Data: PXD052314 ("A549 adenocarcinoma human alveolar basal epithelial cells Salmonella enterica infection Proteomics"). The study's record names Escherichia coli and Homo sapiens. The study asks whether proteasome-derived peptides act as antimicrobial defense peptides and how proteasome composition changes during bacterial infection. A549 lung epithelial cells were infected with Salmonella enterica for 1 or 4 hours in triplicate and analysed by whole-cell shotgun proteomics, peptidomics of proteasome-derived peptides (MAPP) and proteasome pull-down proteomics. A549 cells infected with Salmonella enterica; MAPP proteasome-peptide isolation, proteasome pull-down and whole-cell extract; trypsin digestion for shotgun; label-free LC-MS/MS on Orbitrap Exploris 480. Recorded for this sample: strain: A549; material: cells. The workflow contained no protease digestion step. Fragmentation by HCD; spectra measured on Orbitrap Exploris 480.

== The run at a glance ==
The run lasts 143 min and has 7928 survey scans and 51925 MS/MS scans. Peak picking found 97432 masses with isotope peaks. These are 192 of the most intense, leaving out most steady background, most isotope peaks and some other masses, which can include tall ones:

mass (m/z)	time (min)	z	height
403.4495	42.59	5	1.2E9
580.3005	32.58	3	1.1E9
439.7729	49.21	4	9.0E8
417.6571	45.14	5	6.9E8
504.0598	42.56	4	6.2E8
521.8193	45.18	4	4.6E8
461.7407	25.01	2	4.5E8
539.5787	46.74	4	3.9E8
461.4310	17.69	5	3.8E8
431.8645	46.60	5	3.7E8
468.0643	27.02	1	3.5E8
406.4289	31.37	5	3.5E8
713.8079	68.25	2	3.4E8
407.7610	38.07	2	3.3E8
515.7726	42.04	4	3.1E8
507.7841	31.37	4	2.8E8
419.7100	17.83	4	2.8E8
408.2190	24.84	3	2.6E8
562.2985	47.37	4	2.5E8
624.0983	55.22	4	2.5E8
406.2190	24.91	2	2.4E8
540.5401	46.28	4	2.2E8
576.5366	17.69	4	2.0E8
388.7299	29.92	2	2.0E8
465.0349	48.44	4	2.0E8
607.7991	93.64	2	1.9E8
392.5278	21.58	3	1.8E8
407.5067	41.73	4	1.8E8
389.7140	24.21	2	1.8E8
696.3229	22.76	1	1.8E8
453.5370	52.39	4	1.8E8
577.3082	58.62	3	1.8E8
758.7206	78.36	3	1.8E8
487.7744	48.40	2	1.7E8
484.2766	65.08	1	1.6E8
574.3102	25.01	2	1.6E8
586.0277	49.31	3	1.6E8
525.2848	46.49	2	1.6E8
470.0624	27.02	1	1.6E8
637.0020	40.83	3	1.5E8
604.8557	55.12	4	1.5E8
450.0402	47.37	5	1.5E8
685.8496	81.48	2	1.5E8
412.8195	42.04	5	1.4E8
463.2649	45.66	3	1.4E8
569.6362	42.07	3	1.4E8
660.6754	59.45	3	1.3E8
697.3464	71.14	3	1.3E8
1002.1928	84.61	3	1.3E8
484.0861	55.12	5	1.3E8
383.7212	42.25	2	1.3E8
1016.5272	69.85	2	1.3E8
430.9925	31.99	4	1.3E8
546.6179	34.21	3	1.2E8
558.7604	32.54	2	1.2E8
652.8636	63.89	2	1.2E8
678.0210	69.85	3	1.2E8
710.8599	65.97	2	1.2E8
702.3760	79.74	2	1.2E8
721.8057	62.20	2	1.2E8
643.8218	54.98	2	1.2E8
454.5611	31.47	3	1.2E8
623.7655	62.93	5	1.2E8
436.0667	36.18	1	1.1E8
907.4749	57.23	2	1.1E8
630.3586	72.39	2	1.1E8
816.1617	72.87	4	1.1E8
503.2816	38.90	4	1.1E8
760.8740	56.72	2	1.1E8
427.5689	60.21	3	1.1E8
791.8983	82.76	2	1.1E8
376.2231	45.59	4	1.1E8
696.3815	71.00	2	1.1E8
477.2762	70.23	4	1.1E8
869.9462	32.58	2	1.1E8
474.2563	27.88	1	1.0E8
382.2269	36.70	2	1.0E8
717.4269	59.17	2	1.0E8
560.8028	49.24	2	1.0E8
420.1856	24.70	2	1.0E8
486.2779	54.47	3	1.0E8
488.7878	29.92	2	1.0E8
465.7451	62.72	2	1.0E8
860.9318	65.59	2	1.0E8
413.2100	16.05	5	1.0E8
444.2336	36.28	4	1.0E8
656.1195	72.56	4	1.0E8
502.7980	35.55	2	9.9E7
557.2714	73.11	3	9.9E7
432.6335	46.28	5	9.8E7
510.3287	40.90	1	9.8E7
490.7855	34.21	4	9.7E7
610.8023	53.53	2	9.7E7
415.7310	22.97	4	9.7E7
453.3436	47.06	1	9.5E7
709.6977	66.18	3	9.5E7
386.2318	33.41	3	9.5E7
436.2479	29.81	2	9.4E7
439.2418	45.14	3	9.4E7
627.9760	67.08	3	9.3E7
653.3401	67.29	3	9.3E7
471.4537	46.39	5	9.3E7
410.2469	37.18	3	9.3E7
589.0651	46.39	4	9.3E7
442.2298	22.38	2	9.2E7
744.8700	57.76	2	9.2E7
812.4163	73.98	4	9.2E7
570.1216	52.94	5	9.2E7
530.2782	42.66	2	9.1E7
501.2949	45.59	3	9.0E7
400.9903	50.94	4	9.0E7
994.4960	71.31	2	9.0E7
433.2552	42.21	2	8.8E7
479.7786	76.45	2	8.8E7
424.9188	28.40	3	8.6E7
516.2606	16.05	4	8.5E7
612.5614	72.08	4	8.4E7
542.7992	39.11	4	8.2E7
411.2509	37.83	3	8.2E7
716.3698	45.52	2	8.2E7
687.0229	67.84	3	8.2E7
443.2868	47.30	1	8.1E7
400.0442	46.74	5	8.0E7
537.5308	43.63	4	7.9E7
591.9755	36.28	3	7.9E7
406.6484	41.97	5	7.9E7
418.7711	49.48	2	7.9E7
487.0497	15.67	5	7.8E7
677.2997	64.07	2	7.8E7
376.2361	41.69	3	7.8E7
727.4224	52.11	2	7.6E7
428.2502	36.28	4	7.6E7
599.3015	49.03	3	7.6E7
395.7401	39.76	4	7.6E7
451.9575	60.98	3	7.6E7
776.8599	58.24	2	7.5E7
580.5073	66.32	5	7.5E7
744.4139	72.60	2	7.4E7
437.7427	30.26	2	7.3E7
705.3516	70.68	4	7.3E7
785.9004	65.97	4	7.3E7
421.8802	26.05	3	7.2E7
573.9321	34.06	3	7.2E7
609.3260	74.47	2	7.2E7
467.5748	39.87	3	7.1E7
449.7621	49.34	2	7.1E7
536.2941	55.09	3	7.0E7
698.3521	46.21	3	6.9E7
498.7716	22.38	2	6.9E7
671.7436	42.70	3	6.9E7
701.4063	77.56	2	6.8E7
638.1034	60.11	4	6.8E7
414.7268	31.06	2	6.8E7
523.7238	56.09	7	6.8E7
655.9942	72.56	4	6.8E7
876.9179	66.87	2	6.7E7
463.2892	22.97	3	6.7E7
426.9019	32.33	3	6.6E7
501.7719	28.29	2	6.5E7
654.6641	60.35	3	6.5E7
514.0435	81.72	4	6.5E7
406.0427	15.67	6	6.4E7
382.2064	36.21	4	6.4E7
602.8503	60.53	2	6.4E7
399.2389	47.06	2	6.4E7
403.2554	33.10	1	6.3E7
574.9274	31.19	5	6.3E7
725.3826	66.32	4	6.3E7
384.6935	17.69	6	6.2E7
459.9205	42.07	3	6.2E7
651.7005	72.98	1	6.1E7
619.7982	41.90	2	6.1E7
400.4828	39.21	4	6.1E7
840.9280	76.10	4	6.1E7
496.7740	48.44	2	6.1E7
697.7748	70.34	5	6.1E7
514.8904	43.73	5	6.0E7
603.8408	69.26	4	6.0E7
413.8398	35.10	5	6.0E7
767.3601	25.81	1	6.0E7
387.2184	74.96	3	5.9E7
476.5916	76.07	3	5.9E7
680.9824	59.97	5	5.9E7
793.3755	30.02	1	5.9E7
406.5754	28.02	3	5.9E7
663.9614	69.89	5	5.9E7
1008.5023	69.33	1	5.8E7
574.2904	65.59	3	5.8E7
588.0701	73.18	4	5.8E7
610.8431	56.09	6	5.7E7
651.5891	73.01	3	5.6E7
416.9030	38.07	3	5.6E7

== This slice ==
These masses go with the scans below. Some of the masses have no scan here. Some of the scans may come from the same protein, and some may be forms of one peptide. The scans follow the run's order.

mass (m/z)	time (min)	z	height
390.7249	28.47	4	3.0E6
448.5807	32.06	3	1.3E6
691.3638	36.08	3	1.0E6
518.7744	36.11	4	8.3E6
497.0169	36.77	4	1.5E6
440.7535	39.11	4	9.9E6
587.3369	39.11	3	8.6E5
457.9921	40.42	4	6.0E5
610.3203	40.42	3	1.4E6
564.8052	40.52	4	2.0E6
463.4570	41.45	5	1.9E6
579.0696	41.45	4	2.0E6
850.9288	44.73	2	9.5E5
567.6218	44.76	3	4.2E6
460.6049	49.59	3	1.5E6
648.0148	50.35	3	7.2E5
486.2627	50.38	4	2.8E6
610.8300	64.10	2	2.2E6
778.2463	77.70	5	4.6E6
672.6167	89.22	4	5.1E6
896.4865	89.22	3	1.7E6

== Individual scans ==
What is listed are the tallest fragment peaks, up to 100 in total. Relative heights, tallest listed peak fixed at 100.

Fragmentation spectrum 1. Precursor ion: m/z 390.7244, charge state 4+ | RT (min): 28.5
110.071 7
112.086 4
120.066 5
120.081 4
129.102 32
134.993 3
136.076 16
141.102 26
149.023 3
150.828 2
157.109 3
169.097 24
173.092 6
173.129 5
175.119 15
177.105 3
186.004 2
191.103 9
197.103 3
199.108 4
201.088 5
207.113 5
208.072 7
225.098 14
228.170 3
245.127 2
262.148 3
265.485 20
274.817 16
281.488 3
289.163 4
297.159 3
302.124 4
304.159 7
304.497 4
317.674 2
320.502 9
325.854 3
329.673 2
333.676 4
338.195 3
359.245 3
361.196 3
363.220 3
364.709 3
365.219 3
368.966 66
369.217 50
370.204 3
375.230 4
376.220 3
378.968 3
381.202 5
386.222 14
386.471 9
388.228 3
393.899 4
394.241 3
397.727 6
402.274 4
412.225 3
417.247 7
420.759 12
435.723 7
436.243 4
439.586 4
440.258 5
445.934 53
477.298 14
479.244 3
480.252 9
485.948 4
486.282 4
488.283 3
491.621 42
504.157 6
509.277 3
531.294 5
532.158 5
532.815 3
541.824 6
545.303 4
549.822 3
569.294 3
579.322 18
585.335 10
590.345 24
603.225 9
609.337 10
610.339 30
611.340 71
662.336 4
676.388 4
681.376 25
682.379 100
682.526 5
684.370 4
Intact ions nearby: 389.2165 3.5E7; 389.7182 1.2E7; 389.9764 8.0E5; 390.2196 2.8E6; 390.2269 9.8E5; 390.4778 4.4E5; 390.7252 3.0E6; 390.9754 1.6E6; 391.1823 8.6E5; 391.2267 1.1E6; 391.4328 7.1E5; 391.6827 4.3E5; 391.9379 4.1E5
Likeliest peptide: SHRPELVRPALER
How sure: very strong
Alternatives: none
Fragment ions: y1 175.119, y2 304.159, y3 417.247, y4 488.283, y5 585.335, y7²⁺ 420.759, y8²⁺ 477.298, y9²⁺ 541.824, y10²⁺ 590.345, y10³⁺ 393.899, y11³⁺ 445.934, y12³⁺ 491.621, y12⁴⁺ 368.966, b2 225.098, b3 381.202, b3²⁺ 191.103, b8³⁺ 325.854, y1-H2O 157.109, y9-H2O²⁺ 532.815, a2 197.103, prec-H2O⁴⁺ 386.222, prec-NH3⁴⁺ 386.471, imm. H 110.071, imm. R-NH3 112.086, y12⁴⁺ iso1 369.217

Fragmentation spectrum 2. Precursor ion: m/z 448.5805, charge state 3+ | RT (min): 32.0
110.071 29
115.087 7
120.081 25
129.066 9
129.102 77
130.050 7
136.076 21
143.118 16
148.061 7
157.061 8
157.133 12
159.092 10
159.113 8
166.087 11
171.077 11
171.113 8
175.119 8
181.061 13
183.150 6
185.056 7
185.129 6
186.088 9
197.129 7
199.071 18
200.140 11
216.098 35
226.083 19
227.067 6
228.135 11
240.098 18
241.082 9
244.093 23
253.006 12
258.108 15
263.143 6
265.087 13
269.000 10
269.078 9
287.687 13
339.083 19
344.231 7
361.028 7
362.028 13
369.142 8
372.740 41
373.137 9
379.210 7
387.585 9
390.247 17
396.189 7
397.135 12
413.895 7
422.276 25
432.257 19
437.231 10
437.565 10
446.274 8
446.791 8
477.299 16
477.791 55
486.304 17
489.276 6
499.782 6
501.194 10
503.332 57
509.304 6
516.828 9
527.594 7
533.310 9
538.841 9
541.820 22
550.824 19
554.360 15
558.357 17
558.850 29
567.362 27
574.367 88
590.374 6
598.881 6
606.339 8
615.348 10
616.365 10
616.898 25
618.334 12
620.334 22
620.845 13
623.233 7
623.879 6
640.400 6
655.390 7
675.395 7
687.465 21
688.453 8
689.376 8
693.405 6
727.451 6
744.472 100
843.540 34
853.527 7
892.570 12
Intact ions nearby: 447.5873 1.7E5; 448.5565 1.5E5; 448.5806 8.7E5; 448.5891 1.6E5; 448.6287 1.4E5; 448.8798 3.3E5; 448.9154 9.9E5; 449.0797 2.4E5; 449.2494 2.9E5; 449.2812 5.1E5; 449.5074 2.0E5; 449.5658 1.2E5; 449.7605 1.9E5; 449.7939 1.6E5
Likeliest peptide: NEEQVGLAIRSK
How sure: very strong
Alternatives: none
Fragment ions: y3 390.247, y4 503.332, y5 574.367, y5²⁺ 287.687, y6²⁺ 344.231, y7 744.472, y7²⁺ 372.740, y8 843.540, y8²⁺ 422.276, y9²⁺ 486.304, y10²⁺ 550.824, y11²⁺ 615.348, b2 244.093, b3 373.137, b4 501.194, y1-H2O 129.102, y7-NH3 727.451, y9-H2O²⁺ 477.299, y9-NH3²⁺ 477.791, y10-H2O²⁺ 541.820, y11-H2O²⁺ 606.339, b2-H2O 226.083, b2-NH3 227.067, a2 216.098, internal GL-CO 143.118, internal LA-CO 157.133, internal GL 171.113, internal LA 185.129, internal QV-CO 200.140, internal QV 228.135, internal EQ-H2O 240.098, internal EQ 258.108

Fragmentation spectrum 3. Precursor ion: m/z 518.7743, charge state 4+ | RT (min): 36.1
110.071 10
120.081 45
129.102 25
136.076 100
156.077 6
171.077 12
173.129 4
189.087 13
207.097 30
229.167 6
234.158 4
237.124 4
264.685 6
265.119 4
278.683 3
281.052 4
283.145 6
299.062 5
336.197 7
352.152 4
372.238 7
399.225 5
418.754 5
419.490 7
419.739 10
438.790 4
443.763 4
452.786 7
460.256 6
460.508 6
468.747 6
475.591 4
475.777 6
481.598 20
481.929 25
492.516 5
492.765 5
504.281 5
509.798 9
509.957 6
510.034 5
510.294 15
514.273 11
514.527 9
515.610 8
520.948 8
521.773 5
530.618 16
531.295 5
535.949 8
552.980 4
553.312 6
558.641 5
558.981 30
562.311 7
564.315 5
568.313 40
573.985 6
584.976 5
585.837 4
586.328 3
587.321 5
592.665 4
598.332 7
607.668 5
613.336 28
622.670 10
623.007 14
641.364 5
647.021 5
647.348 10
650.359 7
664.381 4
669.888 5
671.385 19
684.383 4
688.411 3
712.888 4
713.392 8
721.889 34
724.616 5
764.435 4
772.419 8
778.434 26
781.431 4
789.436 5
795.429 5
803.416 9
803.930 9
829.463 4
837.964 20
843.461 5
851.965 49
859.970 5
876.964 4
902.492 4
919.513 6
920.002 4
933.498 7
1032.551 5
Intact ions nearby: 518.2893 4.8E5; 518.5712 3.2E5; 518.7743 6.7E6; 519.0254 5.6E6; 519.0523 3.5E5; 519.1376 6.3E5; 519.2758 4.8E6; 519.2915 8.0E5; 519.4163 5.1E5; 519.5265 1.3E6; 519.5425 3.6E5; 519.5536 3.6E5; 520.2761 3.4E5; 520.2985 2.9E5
Likeliest peptide: RSKIADGSVKREDIFYTS
How sure: strong
Alternatives: none
Fragment ions: y2 207.097, b3 372.238, b5²⁺ 278.683, b6 671.385, b6²⁺ 336.197, b12²⁺ 664.381, b13²⁺ 721.889, b13³⁺ 481.598, b14²⁺ 778.434, b15²⁺ 851.965, b15³⁺ 568.313, b16²⁺ 933.498, b16³⁺ 622.670, y2-H2O 189.087, y3-H2O 352.152, b4-H2O²⁺ 234.158, b13-H2O²⁺ 712.888, b15-NH3²⁺ 843.461, prec-H2O⁴⁺ 514.273, prec-NH3⁴⁺ 514.527, internal YT-CO 237.124, internal YT 265.119, imm. F 120.081, imm. Y 136.076, b13³⁺ iso1 481.929, b16³⁺ iso1 623.007, b13-H2O²⁺ iso1 713.392

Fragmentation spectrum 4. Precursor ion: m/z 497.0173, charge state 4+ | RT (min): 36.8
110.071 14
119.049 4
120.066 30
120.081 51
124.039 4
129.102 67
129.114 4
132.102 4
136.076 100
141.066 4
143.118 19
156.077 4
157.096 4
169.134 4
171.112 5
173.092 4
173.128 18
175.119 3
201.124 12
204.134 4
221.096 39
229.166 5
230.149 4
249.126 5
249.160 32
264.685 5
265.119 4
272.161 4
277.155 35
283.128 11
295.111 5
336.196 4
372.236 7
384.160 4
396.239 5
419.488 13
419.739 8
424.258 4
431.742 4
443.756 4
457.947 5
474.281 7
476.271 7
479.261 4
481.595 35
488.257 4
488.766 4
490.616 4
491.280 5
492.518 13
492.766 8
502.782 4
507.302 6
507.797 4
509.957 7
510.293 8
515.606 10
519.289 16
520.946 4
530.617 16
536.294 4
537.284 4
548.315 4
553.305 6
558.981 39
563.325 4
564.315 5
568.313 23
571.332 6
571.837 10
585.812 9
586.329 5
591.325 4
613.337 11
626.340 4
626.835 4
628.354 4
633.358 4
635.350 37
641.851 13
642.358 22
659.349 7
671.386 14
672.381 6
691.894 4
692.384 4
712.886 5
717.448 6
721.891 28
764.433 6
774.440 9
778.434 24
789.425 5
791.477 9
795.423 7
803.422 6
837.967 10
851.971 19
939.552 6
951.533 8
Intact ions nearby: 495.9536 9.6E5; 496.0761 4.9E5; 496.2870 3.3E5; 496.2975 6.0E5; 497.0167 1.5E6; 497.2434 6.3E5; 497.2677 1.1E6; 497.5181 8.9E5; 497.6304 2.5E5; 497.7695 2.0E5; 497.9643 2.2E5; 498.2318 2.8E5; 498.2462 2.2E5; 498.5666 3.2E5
Against scan 3, the neutral mass is about 87.03 Da lighter. The peaks in common include scan 3's b3, b6, b6²⁺, b13²⁺, b13³⁺, b14²⁺, b15²⁺ and b15³⁺. Shifted by that mass: scan 3's y2 to 120.066 (y1 here).
Likeliest peptide: RSKIADGSVKREDIFYT
How sure: strong
Alternatives: none
Fragment ions: y1 120.066, y2 283.128, y9²⁺ 585.812, b3 372.236, b6 671.386, b6²⁺ 336.196, b13²⁺ 721.891, b13³⁺ 481.595, b14²⁺ 778.434, b14³⁺ 519.289, b15²⁺ 851.971, b15³⁺ 568.313, y2-H2O 265.119, b13-H2O²⁺ 712.886, a1 129.114, prec-H2O⁴⁺ 492.518, prec-NH3⁴⁺ 492.766, imm. F 120.081, imm. Y 136.076

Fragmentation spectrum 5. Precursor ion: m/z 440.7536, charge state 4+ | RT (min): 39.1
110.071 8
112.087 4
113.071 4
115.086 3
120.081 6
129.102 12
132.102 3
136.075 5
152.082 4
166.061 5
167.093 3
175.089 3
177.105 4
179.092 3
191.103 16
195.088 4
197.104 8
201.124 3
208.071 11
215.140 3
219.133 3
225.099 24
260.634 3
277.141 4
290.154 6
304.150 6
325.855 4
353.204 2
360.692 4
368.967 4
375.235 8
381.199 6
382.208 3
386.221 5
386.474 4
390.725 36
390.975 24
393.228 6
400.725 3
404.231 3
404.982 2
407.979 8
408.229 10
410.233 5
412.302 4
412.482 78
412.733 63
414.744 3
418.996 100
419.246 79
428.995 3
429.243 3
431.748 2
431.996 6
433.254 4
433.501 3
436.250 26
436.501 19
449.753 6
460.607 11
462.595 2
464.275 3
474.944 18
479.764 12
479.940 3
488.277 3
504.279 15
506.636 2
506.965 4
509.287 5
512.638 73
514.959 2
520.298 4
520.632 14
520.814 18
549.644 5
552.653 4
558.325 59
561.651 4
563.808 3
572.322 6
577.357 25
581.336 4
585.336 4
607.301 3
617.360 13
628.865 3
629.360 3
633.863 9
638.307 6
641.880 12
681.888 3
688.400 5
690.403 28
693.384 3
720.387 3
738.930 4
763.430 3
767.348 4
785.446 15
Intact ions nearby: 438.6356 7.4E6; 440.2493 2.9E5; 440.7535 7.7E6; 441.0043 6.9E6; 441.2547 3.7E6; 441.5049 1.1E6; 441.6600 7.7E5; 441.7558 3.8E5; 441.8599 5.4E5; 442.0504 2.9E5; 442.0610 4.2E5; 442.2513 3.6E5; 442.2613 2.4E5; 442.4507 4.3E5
Compared with scan 1, the neutral mass is about 200.12 Da heavier. Recurring here: that scan's b2, b3, b3²⁺ and b8³⁺. Moved by the same mass: that scan's y1 to 375.235 (y3 here), y2 to 504.279 (y4 here), y3 to 617.360 (y5 here), y4 to 688.400 (y6 here), y5 to 785.446 (y7 here).
Likeliest peptide: SHRPELVRPALERSL
How sure: very strong
Alternatives: none
Fragment ions: y1 132.102, y2 219.133, y3 375.235, y4 504.279, y5 617.360, y6 688.400, y7 785.446, y7²⁺ 393.228, y9²⁺ 520.814, y10²⁺ 577.357, y11²⁺ 641.880, y12²⁺ 690.403, y12³⁺ 460.607, y13³⁺ 512.638, y14³⁺ 558.325, y14⁴⁺ 418.996, b2 225.099, b3 381.199, b3²⁺ 191.103, b5 607.301, b5²⁺ 304.150, b6 720.387, b6²⁺ 360.692, b7²⁺ 410.233, b8²⁺ 488.277, b8³⁺ 325.855, b10²⁺ 572.322, b11²⁺ 628.865, b12²⁺ 693.384, b12³⁺ 462.595, y2-H2O 201.124, y12-NH3²⁺ 681.888, b8-NH3²⁺ 479.764, b10-NH3²⁺ 563.808, a2 197.104, a3 353.204, prec-H2O⁴⁺ 436.250, prec-NH3⁴⁺ 436.501, imm. H 110.071, imm. R-NH3 112.087, y14⁴⁺ iso1 419.246

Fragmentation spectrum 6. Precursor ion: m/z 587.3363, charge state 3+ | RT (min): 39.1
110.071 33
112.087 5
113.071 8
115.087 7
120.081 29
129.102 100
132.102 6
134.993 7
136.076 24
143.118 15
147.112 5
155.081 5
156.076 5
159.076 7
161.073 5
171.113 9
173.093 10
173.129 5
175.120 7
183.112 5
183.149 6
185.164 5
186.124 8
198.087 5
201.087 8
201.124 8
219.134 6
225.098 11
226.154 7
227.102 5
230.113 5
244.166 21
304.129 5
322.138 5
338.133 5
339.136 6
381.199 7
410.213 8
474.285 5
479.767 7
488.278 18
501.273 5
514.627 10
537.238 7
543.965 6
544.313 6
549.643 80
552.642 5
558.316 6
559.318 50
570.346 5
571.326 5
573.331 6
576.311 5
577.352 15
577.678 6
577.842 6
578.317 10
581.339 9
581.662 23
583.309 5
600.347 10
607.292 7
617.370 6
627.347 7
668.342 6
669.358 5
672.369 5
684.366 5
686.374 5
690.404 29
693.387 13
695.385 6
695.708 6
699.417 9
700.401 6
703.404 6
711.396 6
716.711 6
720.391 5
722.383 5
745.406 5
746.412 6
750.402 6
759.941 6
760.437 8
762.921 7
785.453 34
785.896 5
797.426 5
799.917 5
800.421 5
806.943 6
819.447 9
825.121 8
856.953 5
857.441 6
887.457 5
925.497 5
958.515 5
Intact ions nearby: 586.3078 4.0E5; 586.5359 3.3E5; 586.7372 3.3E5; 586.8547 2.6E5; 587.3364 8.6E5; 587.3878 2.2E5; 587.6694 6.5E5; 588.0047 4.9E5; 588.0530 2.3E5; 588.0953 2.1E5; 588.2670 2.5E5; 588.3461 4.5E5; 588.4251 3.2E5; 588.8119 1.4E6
Same neutral mass as scan 5, in a different charge state and at about the same time. Shared peaks include that scan's b5, b8²⁺, b12²⁺, y1, y2, y7, y10²⁺ and y12²⁺.
Likeliest peptide: SHRPELVRPALERSL
How sure: very strong
Alternatives: none
Fragment ions: y1 132.102, y2 219.134, y7 785.453, y10²⁺ 577.352, y12²⁺ 690.404, b2 225.098, b3 381.199, b5 607.292, b7 819.447, b8²⁺ 488.278, b12²⁺ 693.387, y2-H2O 201.124, y13-NH3²⁺ 759.941, b8-NH3 958.515, b8-NH3²⁺ 479.767, b13-NH3²⁺ 762.921, prec-NH3³⁺ 581.662, imm. H 110.071, imm. R-NH3 112.087, y13-NH3²⁺ iso1 760.437

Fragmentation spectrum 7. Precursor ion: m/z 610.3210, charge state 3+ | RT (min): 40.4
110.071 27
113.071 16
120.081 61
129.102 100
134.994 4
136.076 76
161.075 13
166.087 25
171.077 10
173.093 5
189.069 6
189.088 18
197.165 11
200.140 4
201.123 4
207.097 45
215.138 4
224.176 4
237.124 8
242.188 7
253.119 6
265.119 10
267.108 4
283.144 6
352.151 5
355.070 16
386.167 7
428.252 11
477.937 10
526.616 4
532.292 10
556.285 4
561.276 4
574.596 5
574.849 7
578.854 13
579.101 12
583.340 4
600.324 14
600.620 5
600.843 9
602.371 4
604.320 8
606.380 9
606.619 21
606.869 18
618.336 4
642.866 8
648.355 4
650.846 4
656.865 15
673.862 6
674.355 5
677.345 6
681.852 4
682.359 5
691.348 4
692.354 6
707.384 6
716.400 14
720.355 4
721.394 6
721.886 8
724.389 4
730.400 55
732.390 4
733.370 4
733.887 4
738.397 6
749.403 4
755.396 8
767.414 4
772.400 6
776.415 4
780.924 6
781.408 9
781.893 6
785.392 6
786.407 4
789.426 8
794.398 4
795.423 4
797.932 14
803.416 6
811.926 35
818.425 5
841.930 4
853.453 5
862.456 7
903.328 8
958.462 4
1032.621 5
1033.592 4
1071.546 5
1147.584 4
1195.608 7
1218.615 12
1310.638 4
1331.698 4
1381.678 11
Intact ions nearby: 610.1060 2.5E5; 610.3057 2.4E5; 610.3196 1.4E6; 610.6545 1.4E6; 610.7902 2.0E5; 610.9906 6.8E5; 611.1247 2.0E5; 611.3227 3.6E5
Against scan 3, this peptide measures about 243.13 Da lighter. Recurring here: scan 3's y2. Shifted by that mass, divided by the ion's charge: that scan's b6 to 428.252 (b4 here), b13²⁺ to 600.324 (b11²⁺ here), b14²⁺ to 656.865 (b12²⁺ here), b15²⁺ to 730.400 (b13²⁺ here), b16²⁺ to 811.926 (b14²⁺ here).
Likeliest peptide: KIADGSVKREDIFYTS
How sure: strong
Alternatives: none
Fragment ions: y2 207.097, b2 242.188, b4 428.252, b11²⁺ 600.324, b12²⁺ 656.865, b13²⁺ 730.400, b14²⁺ 811.926, b15²⁺ 862.456, y2-H2O 189.088, y3-H2O 352.151, y12-H2O²⁺ 692.354, y14-H2O²⁺ 785.392, y15-H2O²⁺ 841.930, b2-H2O 224.176, b12-NH3²⁺ 648.355, b13-H2O²⁺ 721.394, b13-NH3²⁺ 721.886, b14-NH3²⁺ 803.416, b15-H2O²⁺ 853.453, prec-H2O³⁺ 604.320, imm. F 120.081, imm. Y 136.076

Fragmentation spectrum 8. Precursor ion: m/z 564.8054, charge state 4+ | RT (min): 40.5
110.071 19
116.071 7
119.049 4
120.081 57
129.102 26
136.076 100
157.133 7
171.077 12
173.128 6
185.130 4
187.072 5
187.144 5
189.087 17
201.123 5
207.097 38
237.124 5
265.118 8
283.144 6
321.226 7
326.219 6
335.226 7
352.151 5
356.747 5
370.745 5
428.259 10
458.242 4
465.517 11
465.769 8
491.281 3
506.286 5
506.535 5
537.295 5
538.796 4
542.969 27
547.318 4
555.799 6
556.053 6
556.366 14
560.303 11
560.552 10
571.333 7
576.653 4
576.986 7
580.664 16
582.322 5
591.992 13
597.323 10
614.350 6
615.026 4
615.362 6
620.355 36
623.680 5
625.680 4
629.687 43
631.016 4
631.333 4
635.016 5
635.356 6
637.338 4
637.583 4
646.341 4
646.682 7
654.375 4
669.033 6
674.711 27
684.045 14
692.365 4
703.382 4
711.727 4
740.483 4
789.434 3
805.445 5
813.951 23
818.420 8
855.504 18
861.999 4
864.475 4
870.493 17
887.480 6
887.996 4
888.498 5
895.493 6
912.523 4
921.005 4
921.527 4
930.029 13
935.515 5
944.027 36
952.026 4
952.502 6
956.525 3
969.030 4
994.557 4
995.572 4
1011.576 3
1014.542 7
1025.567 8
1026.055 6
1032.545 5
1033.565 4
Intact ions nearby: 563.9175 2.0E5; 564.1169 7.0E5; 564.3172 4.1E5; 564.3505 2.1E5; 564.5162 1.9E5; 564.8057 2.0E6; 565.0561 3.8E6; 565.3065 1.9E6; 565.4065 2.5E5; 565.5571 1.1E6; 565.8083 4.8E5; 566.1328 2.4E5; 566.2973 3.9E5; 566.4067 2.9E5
Relative to scan 3, the neutral mass is about 184.12 Da heavier. The peaks in common include that scan's y2. Shifted by that mass, divided by the ion's charge: that scan's b3 to 556.366 (b5 here), b5²⁺ to 370.745 (b7²⁺ here), b6 to 855.504 (b8 here), b13²⁺ to 813.951 (b15²⁺ here), b13³⁺ to 542.969 (b15³⁺ here).
Likeliest peptide: AIRSKIADGSVKREDIFYTS
How sure: very strong
Alternatives: none
Fragment ions: y2 207.097, b2 185.130, b4 428.259, b5 556.366, b6²⁺ 335.226, b7 740.483, b7²⁺ 370.745, b8 855.504, b9 912.523, b15²⁺ 813.951, b15³⁺ 542.969, b16²⁺ 870.493, b16³⁺ 580.664, b17²⁺ 944.027, b17³⁺ 629.687, b18²⁺ 1025.567, b18³⁺ 684.045, y2-H2O 189.087, y3-H2O 352.151, b6-H2O²⁺ 326.219, b9-NH3 895.493, b10-H2O²⁺ 491.281, b15-NH3²⁺ 805.445, b17-NH3²⁺ 935.515, a2 157.133, prec-H2O⁴⁺ 560.303, prec-NH3⁴⁺ 560.552, internal AD 187.072, internal YT-CO 237.124, internal YT 265.118, imm. F 120.081, imm. Y 136.076

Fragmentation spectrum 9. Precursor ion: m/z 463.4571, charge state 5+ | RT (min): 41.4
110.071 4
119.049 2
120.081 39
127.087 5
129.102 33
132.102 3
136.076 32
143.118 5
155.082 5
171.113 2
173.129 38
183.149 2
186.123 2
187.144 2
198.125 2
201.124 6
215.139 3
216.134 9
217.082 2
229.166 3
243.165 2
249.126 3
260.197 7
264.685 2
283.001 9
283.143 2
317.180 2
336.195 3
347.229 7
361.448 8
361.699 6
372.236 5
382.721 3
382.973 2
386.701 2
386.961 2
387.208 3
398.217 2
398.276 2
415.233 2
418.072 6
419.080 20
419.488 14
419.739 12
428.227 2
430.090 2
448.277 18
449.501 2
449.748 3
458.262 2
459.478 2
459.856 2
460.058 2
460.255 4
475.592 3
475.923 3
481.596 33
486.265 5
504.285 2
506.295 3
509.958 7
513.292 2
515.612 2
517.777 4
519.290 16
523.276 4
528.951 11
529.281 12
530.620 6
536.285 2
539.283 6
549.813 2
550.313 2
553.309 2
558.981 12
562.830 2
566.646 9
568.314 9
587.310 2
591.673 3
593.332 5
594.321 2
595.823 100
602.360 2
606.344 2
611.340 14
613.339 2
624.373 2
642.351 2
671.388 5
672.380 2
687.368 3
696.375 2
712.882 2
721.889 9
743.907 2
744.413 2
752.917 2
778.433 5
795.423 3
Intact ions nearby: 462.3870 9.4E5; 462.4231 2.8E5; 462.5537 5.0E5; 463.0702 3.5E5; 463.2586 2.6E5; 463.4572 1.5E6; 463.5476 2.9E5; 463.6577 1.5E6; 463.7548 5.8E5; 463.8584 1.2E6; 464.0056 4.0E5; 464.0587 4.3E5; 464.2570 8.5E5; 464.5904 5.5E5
Compared with scan 3, this peptide measures about 241.18 Da heavier. Shared peaks include that scan's b3, b6, b6²⁺, b13²⁺, b13³⁺, b14²⁺ and b15³⁺. Moved by the same mass: that scan's y2 to 448.277 (y4 here).
Likeliest peptide: RSKIADGSVKREDIFYTSKL
How sure: very strong
Alternatives: none
Fragment ions: y1 132.102, y2 260.197, y3 347.229, y4 448.277, y5 611.340, b3 372.236, b4²⁺ 243.165, b5³⁺ 186.123, b6 671.388, b6²⁺ 336.195, b13²⁺ 721.889, b13³⁺ 481.596, b14²⁺ 778.433, b14³⁺ 519.290, b15³⁺ 568.314, y5-H2O 593.332, b10-NH3²⁺ 513.292, b13-H2O²⁺ 712.882, prec-H2O⁵⁺ 459.856, internal TSK 317.180, imm. F 120.081, imm. Y 136.076, prec-H2O⁵⁺ iso1 460.058, prec-H2O⁵⁺ iso2 460.255

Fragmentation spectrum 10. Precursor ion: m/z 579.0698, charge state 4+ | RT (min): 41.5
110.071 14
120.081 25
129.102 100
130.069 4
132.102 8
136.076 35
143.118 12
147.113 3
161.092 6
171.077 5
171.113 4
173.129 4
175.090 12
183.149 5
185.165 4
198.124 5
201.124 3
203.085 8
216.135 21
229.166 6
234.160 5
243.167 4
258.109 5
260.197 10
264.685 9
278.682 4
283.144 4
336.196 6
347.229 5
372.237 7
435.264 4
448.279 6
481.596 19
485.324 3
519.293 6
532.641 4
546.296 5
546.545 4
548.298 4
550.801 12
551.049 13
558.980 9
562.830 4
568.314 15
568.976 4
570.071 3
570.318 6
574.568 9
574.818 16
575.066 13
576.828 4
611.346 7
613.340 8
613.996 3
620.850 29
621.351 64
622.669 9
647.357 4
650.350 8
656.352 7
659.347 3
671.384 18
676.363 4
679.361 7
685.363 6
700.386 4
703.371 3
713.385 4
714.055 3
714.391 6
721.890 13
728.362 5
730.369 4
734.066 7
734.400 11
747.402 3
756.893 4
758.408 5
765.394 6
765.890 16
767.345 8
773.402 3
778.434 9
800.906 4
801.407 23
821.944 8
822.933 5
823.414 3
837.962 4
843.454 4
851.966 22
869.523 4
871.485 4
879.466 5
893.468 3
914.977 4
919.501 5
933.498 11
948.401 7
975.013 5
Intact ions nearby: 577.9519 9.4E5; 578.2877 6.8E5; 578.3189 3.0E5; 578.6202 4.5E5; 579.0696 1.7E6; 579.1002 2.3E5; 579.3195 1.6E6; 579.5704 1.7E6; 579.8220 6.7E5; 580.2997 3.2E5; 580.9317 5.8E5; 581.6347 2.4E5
Same neutral mass as scan 9, in a different charge state and at about the same time. Shared peaks include scan 9's b14²⁺, b14³⁺, b15³⁺, y1, y2, y3, y4 and y5.
Likeliest peptide: RSKIADGSVKREDIFYTSKL
How sure: very strong
Alternatives: none
Fragment ions: y1 132.102, y2 260.197, y3 347.229, y4 448.279, y5 611.346, y6 758.408, y11²⁺ 700.386, y14²⁺ 821.944, y14³⁺ 548.298, y15²⁺ 879.466, y16²⁺ 914.977, b3 372.237, b4 485.324, b4²⁺ 243.167, b5²⁺ 278.682, b6 671.384, b6²⁺ 336.196, b13²⁺ 721.890, b13³⁺ 481.596, b14²⁺ 778.434, b14³⁺ 519.293, b15²⁺ 851.966, b15³⁺ 568.314, b16²⁺ 933.498, b16³⁺ 622.669, b17³⁺ 656.352, b18³⁺ 685.363, b4-H2O²⁺ 234.160, b15-NH3²⁺ 843.454, b17-H2O²⁺ 975.013, prec-H2O⁴⁺ 574.568, prec-NH3⁴⁺ 574.818, imm. F 120.081, imm. Y 136.076, prec-NH3⁴⁺ iso1 575.066

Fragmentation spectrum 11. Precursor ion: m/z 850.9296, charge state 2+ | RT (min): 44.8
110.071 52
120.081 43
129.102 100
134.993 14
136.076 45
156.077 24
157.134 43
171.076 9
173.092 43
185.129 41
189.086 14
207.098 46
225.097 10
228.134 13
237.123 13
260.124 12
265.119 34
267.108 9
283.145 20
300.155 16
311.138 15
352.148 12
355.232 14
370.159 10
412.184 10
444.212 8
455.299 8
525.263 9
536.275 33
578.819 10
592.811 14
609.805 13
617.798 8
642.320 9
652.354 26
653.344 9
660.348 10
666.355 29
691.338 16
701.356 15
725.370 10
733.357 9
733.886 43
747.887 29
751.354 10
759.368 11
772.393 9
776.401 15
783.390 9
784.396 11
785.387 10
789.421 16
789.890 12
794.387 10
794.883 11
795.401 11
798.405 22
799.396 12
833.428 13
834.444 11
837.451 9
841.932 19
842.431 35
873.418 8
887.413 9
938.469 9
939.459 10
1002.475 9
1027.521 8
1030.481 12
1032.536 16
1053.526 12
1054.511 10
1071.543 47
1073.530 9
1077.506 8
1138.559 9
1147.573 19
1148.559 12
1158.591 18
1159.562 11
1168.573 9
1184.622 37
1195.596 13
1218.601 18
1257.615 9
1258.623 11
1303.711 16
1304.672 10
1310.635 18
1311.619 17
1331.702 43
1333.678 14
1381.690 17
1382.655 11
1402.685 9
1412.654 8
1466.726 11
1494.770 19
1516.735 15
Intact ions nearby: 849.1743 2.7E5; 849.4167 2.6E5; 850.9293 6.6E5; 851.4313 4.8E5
Relative to scan 7, this peptide measures about 128.10 Da lighter. Shared peaks include that scan's y2. Shifted by that mass, divided by the ion's charge: scan 7's b4 to 300.155 (b3 here), b11²⁺ to 536.275 (b10²⁺ here), b12²⁺ to 592.811 (b11²⁺ here), b13²⁺ to 666.355 (b12²⁺ here), b14²⁺ to 747.887 (b13²⁺ here).
Likeliest peptide: IADGSVKREDIFYTS
How sure: very strong
Alternatives: none
Fragment ions: y2 207.098, y3 370.159, y8 1030.481, y9 1158.591, y12²⁺ 701.356, y13 1516.735, y14²⁺ 794.387, b2 185.129, b3 300.155, b5 444.212, b10 1071.543, b10²⁺ 536.275, b11 1184.622, b11²⁺ 592.811, b12 1331.702, b12²⁺ 666.355, b13 1494.770, b13²⁺ 747.887, b14²⁺ 798.405, y2-H2O 189.086, y3-H2O 352.148, y14-H2O²⁺ 785.387, b6-H2O 525.263, b10-H2O 1053.526, b10-NH3 1054.511, b14-NH3²⁺ 789.890, a2 157.134, prec-H2O²⁺ 841.932, prec-NH3²⁺ 842.431, internal YT-CO 237.123, internal YT 265.119, internal FY-CO 283.145, internal FY 311.138, imm. F 120.081, imm. Y 136.076, y14²⁺ iso1 794.883

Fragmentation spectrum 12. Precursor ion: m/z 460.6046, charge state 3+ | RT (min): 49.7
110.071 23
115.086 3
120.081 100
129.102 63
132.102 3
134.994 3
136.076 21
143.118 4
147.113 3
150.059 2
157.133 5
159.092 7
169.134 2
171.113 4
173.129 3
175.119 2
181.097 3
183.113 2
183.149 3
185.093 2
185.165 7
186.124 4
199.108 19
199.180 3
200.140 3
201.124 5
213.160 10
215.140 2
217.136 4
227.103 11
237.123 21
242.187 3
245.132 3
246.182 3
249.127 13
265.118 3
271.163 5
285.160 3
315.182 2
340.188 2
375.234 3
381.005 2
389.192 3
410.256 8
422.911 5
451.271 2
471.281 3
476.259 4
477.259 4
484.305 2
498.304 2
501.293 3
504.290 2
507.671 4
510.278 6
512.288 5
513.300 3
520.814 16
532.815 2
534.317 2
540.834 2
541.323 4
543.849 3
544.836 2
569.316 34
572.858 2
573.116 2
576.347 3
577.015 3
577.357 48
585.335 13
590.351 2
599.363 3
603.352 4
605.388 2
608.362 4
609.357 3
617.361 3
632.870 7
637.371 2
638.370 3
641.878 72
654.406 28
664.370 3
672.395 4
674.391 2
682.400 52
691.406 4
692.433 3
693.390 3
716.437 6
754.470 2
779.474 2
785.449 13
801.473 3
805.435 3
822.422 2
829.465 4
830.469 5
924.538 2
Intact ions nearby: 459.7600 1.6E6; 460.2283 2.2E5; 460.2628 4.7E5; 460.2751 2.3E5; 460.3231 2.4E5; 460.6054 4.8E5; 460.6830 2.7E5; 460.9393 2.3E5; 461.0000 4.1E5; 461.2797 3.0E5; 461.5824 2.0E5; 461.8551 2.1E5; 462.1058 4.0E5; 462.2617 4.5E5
Relative to scan 5, this peptide measures about 380.19 Da lighter. Recurring here: that scan's y1, y3, y5, y7, y9²⁺, y10²⁺ and y11²⁺. Shifted by that mass: scan 5's b5 to 227.103 (b2 here), b6 to 340.188 (b3 here).
Likeliest peptide: PELVRPALERSL
How sure: very strong
Alternatives: none
Fragment ions: y1 132.102, y3 375.234, y5 617.361, y7 785.449, y8²⁺ 471.281, y9²⁺ 520.814, y10²⁺ 577.357, y11²⁺ 641.878, b2 227.103, b3 340.188, y2-H2O 201.124, y11-H2O²⁺ 632.870, a2 199.108, internal ELVR 498.304

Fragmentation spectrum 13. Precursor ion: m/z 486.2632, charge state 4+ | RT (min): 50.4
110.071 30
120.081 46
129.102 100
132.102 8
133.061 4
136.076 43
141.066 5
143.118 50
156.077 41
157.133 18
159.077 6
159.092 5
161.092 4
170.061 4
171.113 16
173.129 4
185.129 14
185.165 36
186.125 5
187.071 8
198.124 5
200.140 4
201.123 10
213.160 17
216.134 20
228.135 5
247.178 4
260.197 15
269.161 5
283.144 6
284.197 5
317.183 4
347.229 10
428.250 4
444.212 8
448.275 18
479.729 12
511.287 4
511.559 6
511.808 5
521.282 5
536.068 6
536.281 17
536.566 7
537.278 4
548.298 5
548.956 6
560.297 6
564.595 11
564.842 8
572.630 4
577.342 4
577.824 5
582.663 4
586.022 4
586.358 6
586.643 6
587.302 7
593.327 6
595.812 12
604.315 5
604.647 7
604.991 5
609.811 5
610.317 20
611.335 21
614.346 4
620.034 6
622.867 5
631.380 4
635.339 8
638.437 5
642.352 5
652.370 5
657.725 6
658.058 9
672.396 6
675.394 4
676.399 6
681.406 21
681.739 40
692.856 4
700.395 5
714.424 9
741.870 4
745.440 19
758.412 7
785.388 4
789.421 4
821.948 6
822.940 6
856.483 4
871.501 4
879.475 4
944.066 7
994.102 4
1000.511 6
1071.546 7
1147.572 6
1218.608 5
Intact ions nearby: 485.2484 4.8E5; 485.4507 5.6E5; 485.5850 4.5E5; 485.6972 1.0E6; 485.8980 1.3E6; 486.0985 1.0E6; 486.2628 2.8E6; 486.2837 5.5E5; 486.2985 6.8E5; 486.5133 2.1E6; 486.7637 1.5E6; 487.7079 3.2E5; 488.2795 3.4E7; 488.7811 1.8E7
Compared with scan 11, the neutral mass is about 241.18 Da heavier. The peaks in common include that scan's b2, b5, b10 and b10²⁺. Moved by the same mass, divided by the ion's charge: scan 11's y2 to 448.275 (y4 here), y3 to 611.335 (y5 here), y12²⁺ to 821.948 (y14²⁺ here).
Likeliest peptide: IADGSVKREDIFYTSKL
How sure: very strong
Alternatives: none
Fragment ions: y1 132.102, y2 260.197, y3 347.229, y4 448.275, y5 611.335, y6 758.412, y7 871.501, y11²⁺ 700.395, y14²⁺ 821.948, y14³⁺ 548.298, y15³⁺ 586.643, y16³⁺ 610.317, b2 185.129, b5 444.212, b10 1071.546, b10²⁺ 536.281, b16³⁺ 604.315, y5-H2O 593.327, a2 157.133, internal TSK 317.183, imm. F 120.081, imm. Y 136.076, b16³⁺ iso1 604.647

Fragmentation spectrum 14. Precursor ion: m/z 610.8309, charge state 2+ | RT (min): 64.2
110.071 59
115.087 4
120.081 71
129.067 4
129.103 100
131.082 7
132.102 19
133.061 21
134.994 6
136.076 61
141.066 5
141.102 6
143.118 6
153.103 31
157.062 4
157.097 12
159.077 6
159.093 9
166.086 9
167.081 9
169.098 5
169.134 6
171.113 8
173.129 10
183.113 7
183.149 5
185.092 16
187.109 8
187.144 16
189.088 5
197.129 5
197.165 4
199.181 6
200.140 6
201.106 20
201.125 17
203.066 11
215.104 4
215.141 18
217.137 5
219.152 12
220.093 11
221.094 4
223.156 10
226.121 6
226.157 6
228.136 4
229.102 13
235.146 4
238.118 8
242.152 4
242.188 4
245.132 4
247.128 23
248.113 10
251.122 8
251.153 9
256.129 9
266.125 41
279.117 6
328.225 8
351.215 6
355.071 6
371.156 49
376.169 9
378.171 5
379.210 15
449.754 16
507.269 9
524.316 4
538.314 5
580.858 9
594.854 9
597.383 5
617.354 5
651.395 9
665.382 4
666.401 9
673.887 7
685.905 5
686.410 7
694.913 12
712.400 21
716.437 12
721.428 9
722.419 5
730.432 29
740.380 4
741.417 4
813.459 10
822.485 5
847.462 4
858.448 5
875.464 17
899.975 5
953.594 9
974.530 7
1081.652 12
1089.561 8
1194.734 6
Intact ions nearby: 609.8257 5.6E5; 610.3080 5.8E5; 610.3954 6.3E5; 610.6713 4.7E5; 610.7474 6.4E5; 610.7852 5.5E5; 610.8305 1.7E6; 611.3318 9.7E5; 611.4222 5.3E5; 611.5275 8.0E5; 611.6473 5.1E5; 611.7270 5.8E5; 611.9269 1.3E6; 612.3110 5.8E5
Likeliest peptide: KNLQLDYVDL
How sure: strong
Alternatives: none
Fragment ions: y1 132.102, y2 247.128, b6 712.400, b7 875.464, b8 974.530, b9 1089.561, b2-NH3 226.121, imm. Y 136.076

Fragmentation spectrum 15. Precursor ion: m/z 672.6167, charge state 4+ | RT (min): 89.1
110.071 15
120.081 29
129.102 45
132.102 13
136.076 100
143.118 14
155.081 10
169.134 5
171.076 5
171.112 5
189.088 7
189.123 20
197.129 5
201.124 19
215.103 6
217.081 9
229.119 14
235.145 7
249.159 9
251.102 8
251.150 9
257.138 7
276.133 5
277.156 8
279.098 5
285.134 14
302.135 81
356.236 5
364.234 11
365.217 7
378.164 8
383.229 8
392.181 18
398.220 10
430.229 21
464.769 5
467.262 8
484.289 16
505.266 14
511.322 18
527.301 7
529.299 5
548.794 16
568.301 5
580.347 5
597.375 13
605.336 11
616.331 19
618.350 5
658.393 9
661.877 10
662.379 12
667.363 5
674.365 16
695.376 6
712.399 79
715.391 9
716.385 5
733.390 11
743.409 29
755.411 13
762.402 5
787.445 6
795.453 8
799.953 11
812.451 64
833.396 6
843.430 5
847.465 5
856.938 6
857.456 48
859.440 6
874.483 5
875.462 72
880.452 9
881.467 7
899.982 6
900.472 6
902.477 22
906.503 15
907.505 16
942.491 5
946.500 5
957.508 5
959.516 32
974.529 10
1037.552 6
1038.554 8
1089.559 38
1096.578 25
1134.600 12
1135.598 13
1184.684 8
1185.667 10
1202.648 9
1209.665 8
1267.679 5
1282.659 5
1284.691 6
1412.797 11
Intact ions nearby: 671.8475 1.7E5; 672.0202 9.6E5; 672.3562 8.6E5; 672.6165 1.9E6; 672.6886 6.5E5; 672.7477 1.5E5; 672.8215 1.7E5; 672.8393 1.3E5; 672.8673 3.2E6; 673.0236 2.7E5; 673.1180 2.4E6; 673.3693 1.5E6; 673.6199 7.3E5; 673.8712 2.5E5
Compared with scan 14, this peptide measures about 1466.79 Da heavier. Shared peaks include scan 14's b6, b7, b8 and b9.
Likeliest peptide: KNLQLDYVDLYLIHFPVSVKPGE
How sure: very strong
Alternatives: none
Fragment ions: y3 302.135, y4 430.229, y5 529.299, y6 616.331, y8 812.451, y9 959.516, y10 1096.578, y10²⁺ 548.794, y11 1209.665, y11²⁺ 605.336, y12²⁺ 661.877, y13²⁺ 743.409, y14²⁺ 799.953, y15²⁺ 857.456, b4 484.289, b5 597.375, b6 712.399, b7 875.462, b8 974.529, b9 1089.559, b10 1202.648, b22³⁺ 847.465, y8-NH3²⁺ 398.220, y9-NH3 942.491, b4-NH3 467.262, b5-NH3 580.347, b6-NH3 695.376, b8-NH3 957.508, internal PG 155.081, internal PV-CO 169.134, internal PV 197.129, internal LD-CO 201.124, internal VD 215.103, internal LD 229.119, internal LY-CO 249.159, internal DY-CO 251.102, internal IH 251.150, internal HF-CO 257.138, internal LY 277.156, internal DY 279.098, internal HF 285.134, internal LIH 364.234, internal DYV 378.164, internal PVSV 383.229, internal LDY 392.181, internal DLYL 505.266, internal PVSVK 511.322, internal YLIH 527.301, imm. H 110.071, imm. F 120.081, imm. Y 136.076, y12²⁺ iso1 662.379
Apparently also in the isolation window: TDFQKIFPMGDRLYIGL [z=3] - y1 132.102, y2 189.123, b2 217.081, b6 733.390, b7 880.452, y8 906.503, y9 1037.552, y10 1134.600

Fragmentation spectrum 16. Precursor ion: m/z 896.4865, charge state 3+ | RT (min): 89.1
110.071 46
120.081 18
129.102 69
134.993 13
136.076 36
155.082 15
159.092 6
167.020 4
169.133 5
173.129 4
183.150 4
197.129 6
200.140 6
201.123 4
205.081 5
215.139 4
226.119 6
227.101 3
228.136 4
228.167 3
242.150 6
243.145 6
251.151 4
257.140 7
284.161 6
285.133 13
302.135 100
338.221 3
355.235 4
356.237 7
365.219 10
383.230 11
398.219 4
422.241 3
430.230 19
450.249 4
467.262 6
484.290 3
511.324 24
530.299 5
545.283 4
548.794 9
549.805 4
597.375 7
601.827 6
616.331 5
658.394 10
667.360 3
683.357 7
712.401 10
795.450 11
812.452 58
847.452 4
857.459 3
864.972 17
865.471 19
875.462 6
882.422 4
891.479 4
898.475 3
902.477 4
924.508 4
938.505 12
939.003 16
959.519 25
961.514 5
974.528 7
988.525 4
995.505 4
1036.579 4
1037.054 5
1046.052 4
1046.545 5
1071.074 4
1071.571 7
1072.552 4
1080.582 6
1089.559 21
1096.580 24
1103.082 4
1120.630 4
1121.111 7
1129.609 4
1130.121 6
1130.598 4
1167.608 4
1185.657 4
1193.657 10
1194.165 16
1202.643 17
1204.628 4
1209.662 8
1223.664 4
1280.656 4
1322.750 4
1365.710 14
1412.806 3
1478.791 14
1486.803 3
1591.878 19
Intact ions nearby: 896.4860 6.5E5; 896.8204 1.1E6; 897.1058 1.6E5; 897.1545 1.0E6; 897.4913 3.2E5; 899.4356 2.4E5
Same neutral mass as scan 15, at another charge and at about the same time. Recurring here: scan 15's y4, y6, y8, y9, y10, y10²⁺, y11 and y15²⁺.
Likeliest peptide: KNLQLDYVDLYLIHFPVSVKPGE
How sure: very strong
Alternatives: none
Fragment ions: y2 205.081, y3 302.135, y4 430.230, y6 616.331, y8 812.452, y9 959.519, y10 1096.580, y10²⁺ 548.794, y11 1209.662, y12 1322.750, y15²⁺ 857.459, y17²⁺ 988.525, y18²⁺ 1046.052, b2 243.145, b4 484.290, b5 597.375, b6 712.401, b7 875.462, b8 974.528, b9 1089.559, b9²⁺ 545.283, b10 1202.643, b10²⁺ 601.827, b11 1365.710, b11²⁺ 683.357, b12 1478.791, b13 1591.878, b14²⁺ 864.972, b15²⁺ 938.505, b19²⁺ 1129.609, b20²⁺ 1193.657, y8-NH3²⁺ 398.219, b2-NH3 226.119, b3-H2O 338.221, b4-NH3 467.262, b18-H2O²⁺ 1071.074, b18-NH3²⁺ 1071.571, b19-NH3²⁺ 1121.111, internal PG 155.082, internal PV-CO 169.133, internal PV 197.129, internal NL-CO 200.140, internal NL 228.136, internal LQ 242.150, internal IH 251.151, internal HF-CO 257.140, internal PVS 284.161, internal HF 285.133, internal LQL 355.235, internal PVSV 383.230, internal PVSVK 511.324, imm. H 110.071, imm. F 120.081, imm. Y 136.076, b14²⁺ iso1 865.471, b15²⁺ iso1 939.003, y18²⁺ iso1 1046.545, b20²⁺ iso1 1194.165

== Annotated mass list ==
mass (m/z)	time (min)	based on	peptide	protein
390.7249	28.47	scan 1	SHRPELVRPALER	AKR1C1 (or a close relative)
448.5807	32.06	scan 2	NEEQVGLAIRSK	AKR1C1 (or a close relative)
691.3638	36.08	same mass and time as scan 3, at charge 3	RSKIADGSVKREDIFYTS	AKR1C1 (or a close relative)
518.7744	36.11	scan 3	RSKIADGSVKREDIFYTS	AKR1C1 (or a close relative)
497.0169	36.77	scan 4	RSKIADGSVKREDIFYT	AKR1C1 (or a close relative)
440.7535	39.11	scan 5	SHRPELVRPALERSL	AKR1C1 (or a close relative)
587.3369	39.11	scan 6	SHRPELVRPALERSL	AKR1C1 (or a close relative)
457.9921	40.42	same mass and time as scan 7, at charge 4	KIADGSVKREDIFYTS	AKR1C1 (or a close relative)
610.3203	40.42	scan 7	KIADGSVKREDIFYTS	AKR1C1 (or a close relative)
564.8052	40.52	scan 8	AIRSKIADGSVKREDIFYTS	AKR1C1 (or a close relative)
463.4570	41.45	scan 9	RSKIADGSVKREDIFYTSKL	AKR1C1 (or a close relative)
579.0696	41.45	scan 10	RSKIADGSVKREDIFYTSKL	AKR1C1 (or a close relative)
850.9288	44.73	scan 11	IADGSVKREDIFYTS	AKR1C1 (or a close relative)
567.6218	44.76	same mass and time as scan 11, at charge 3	IADGSVKREDIFYTS	AKR1C1 (or a close relative)
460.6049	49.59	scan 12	PELVRPALERSL	AKR1C1 (or a close relative)
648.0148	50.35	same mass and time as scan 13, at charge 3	IADGSVKREDIFYTSKL	AKR1C1 (or a close relative)
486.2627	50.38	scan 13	IADGSVKREDIFYTSKL	AKR1C1 (or a close relative)
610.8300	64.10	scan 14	KNLQLDYVDL	AKR1C1 (or a close relative)
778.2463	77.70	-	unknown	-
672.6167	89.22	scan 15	KNLQLDYVDLYLIHFPVSVKPGE	AKR1C1 (or a close relative)
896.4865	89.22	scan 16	KNLQLDYVDLYLIHFPVSVKPGE	AKR1C1 (or a close relative)

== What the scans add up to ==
- Scans 1, 2, 3, 4, 5, 6, 7, 8, 9, 10, 11, 12, 13, 14, 15 and 16: 13 peptides of Aldo-keto reductase family 1 member C1 (AKR1C1, Q04828). These scans cover residues 57-85 and 89-126 of its 323 residues. Each could also come from a close relative.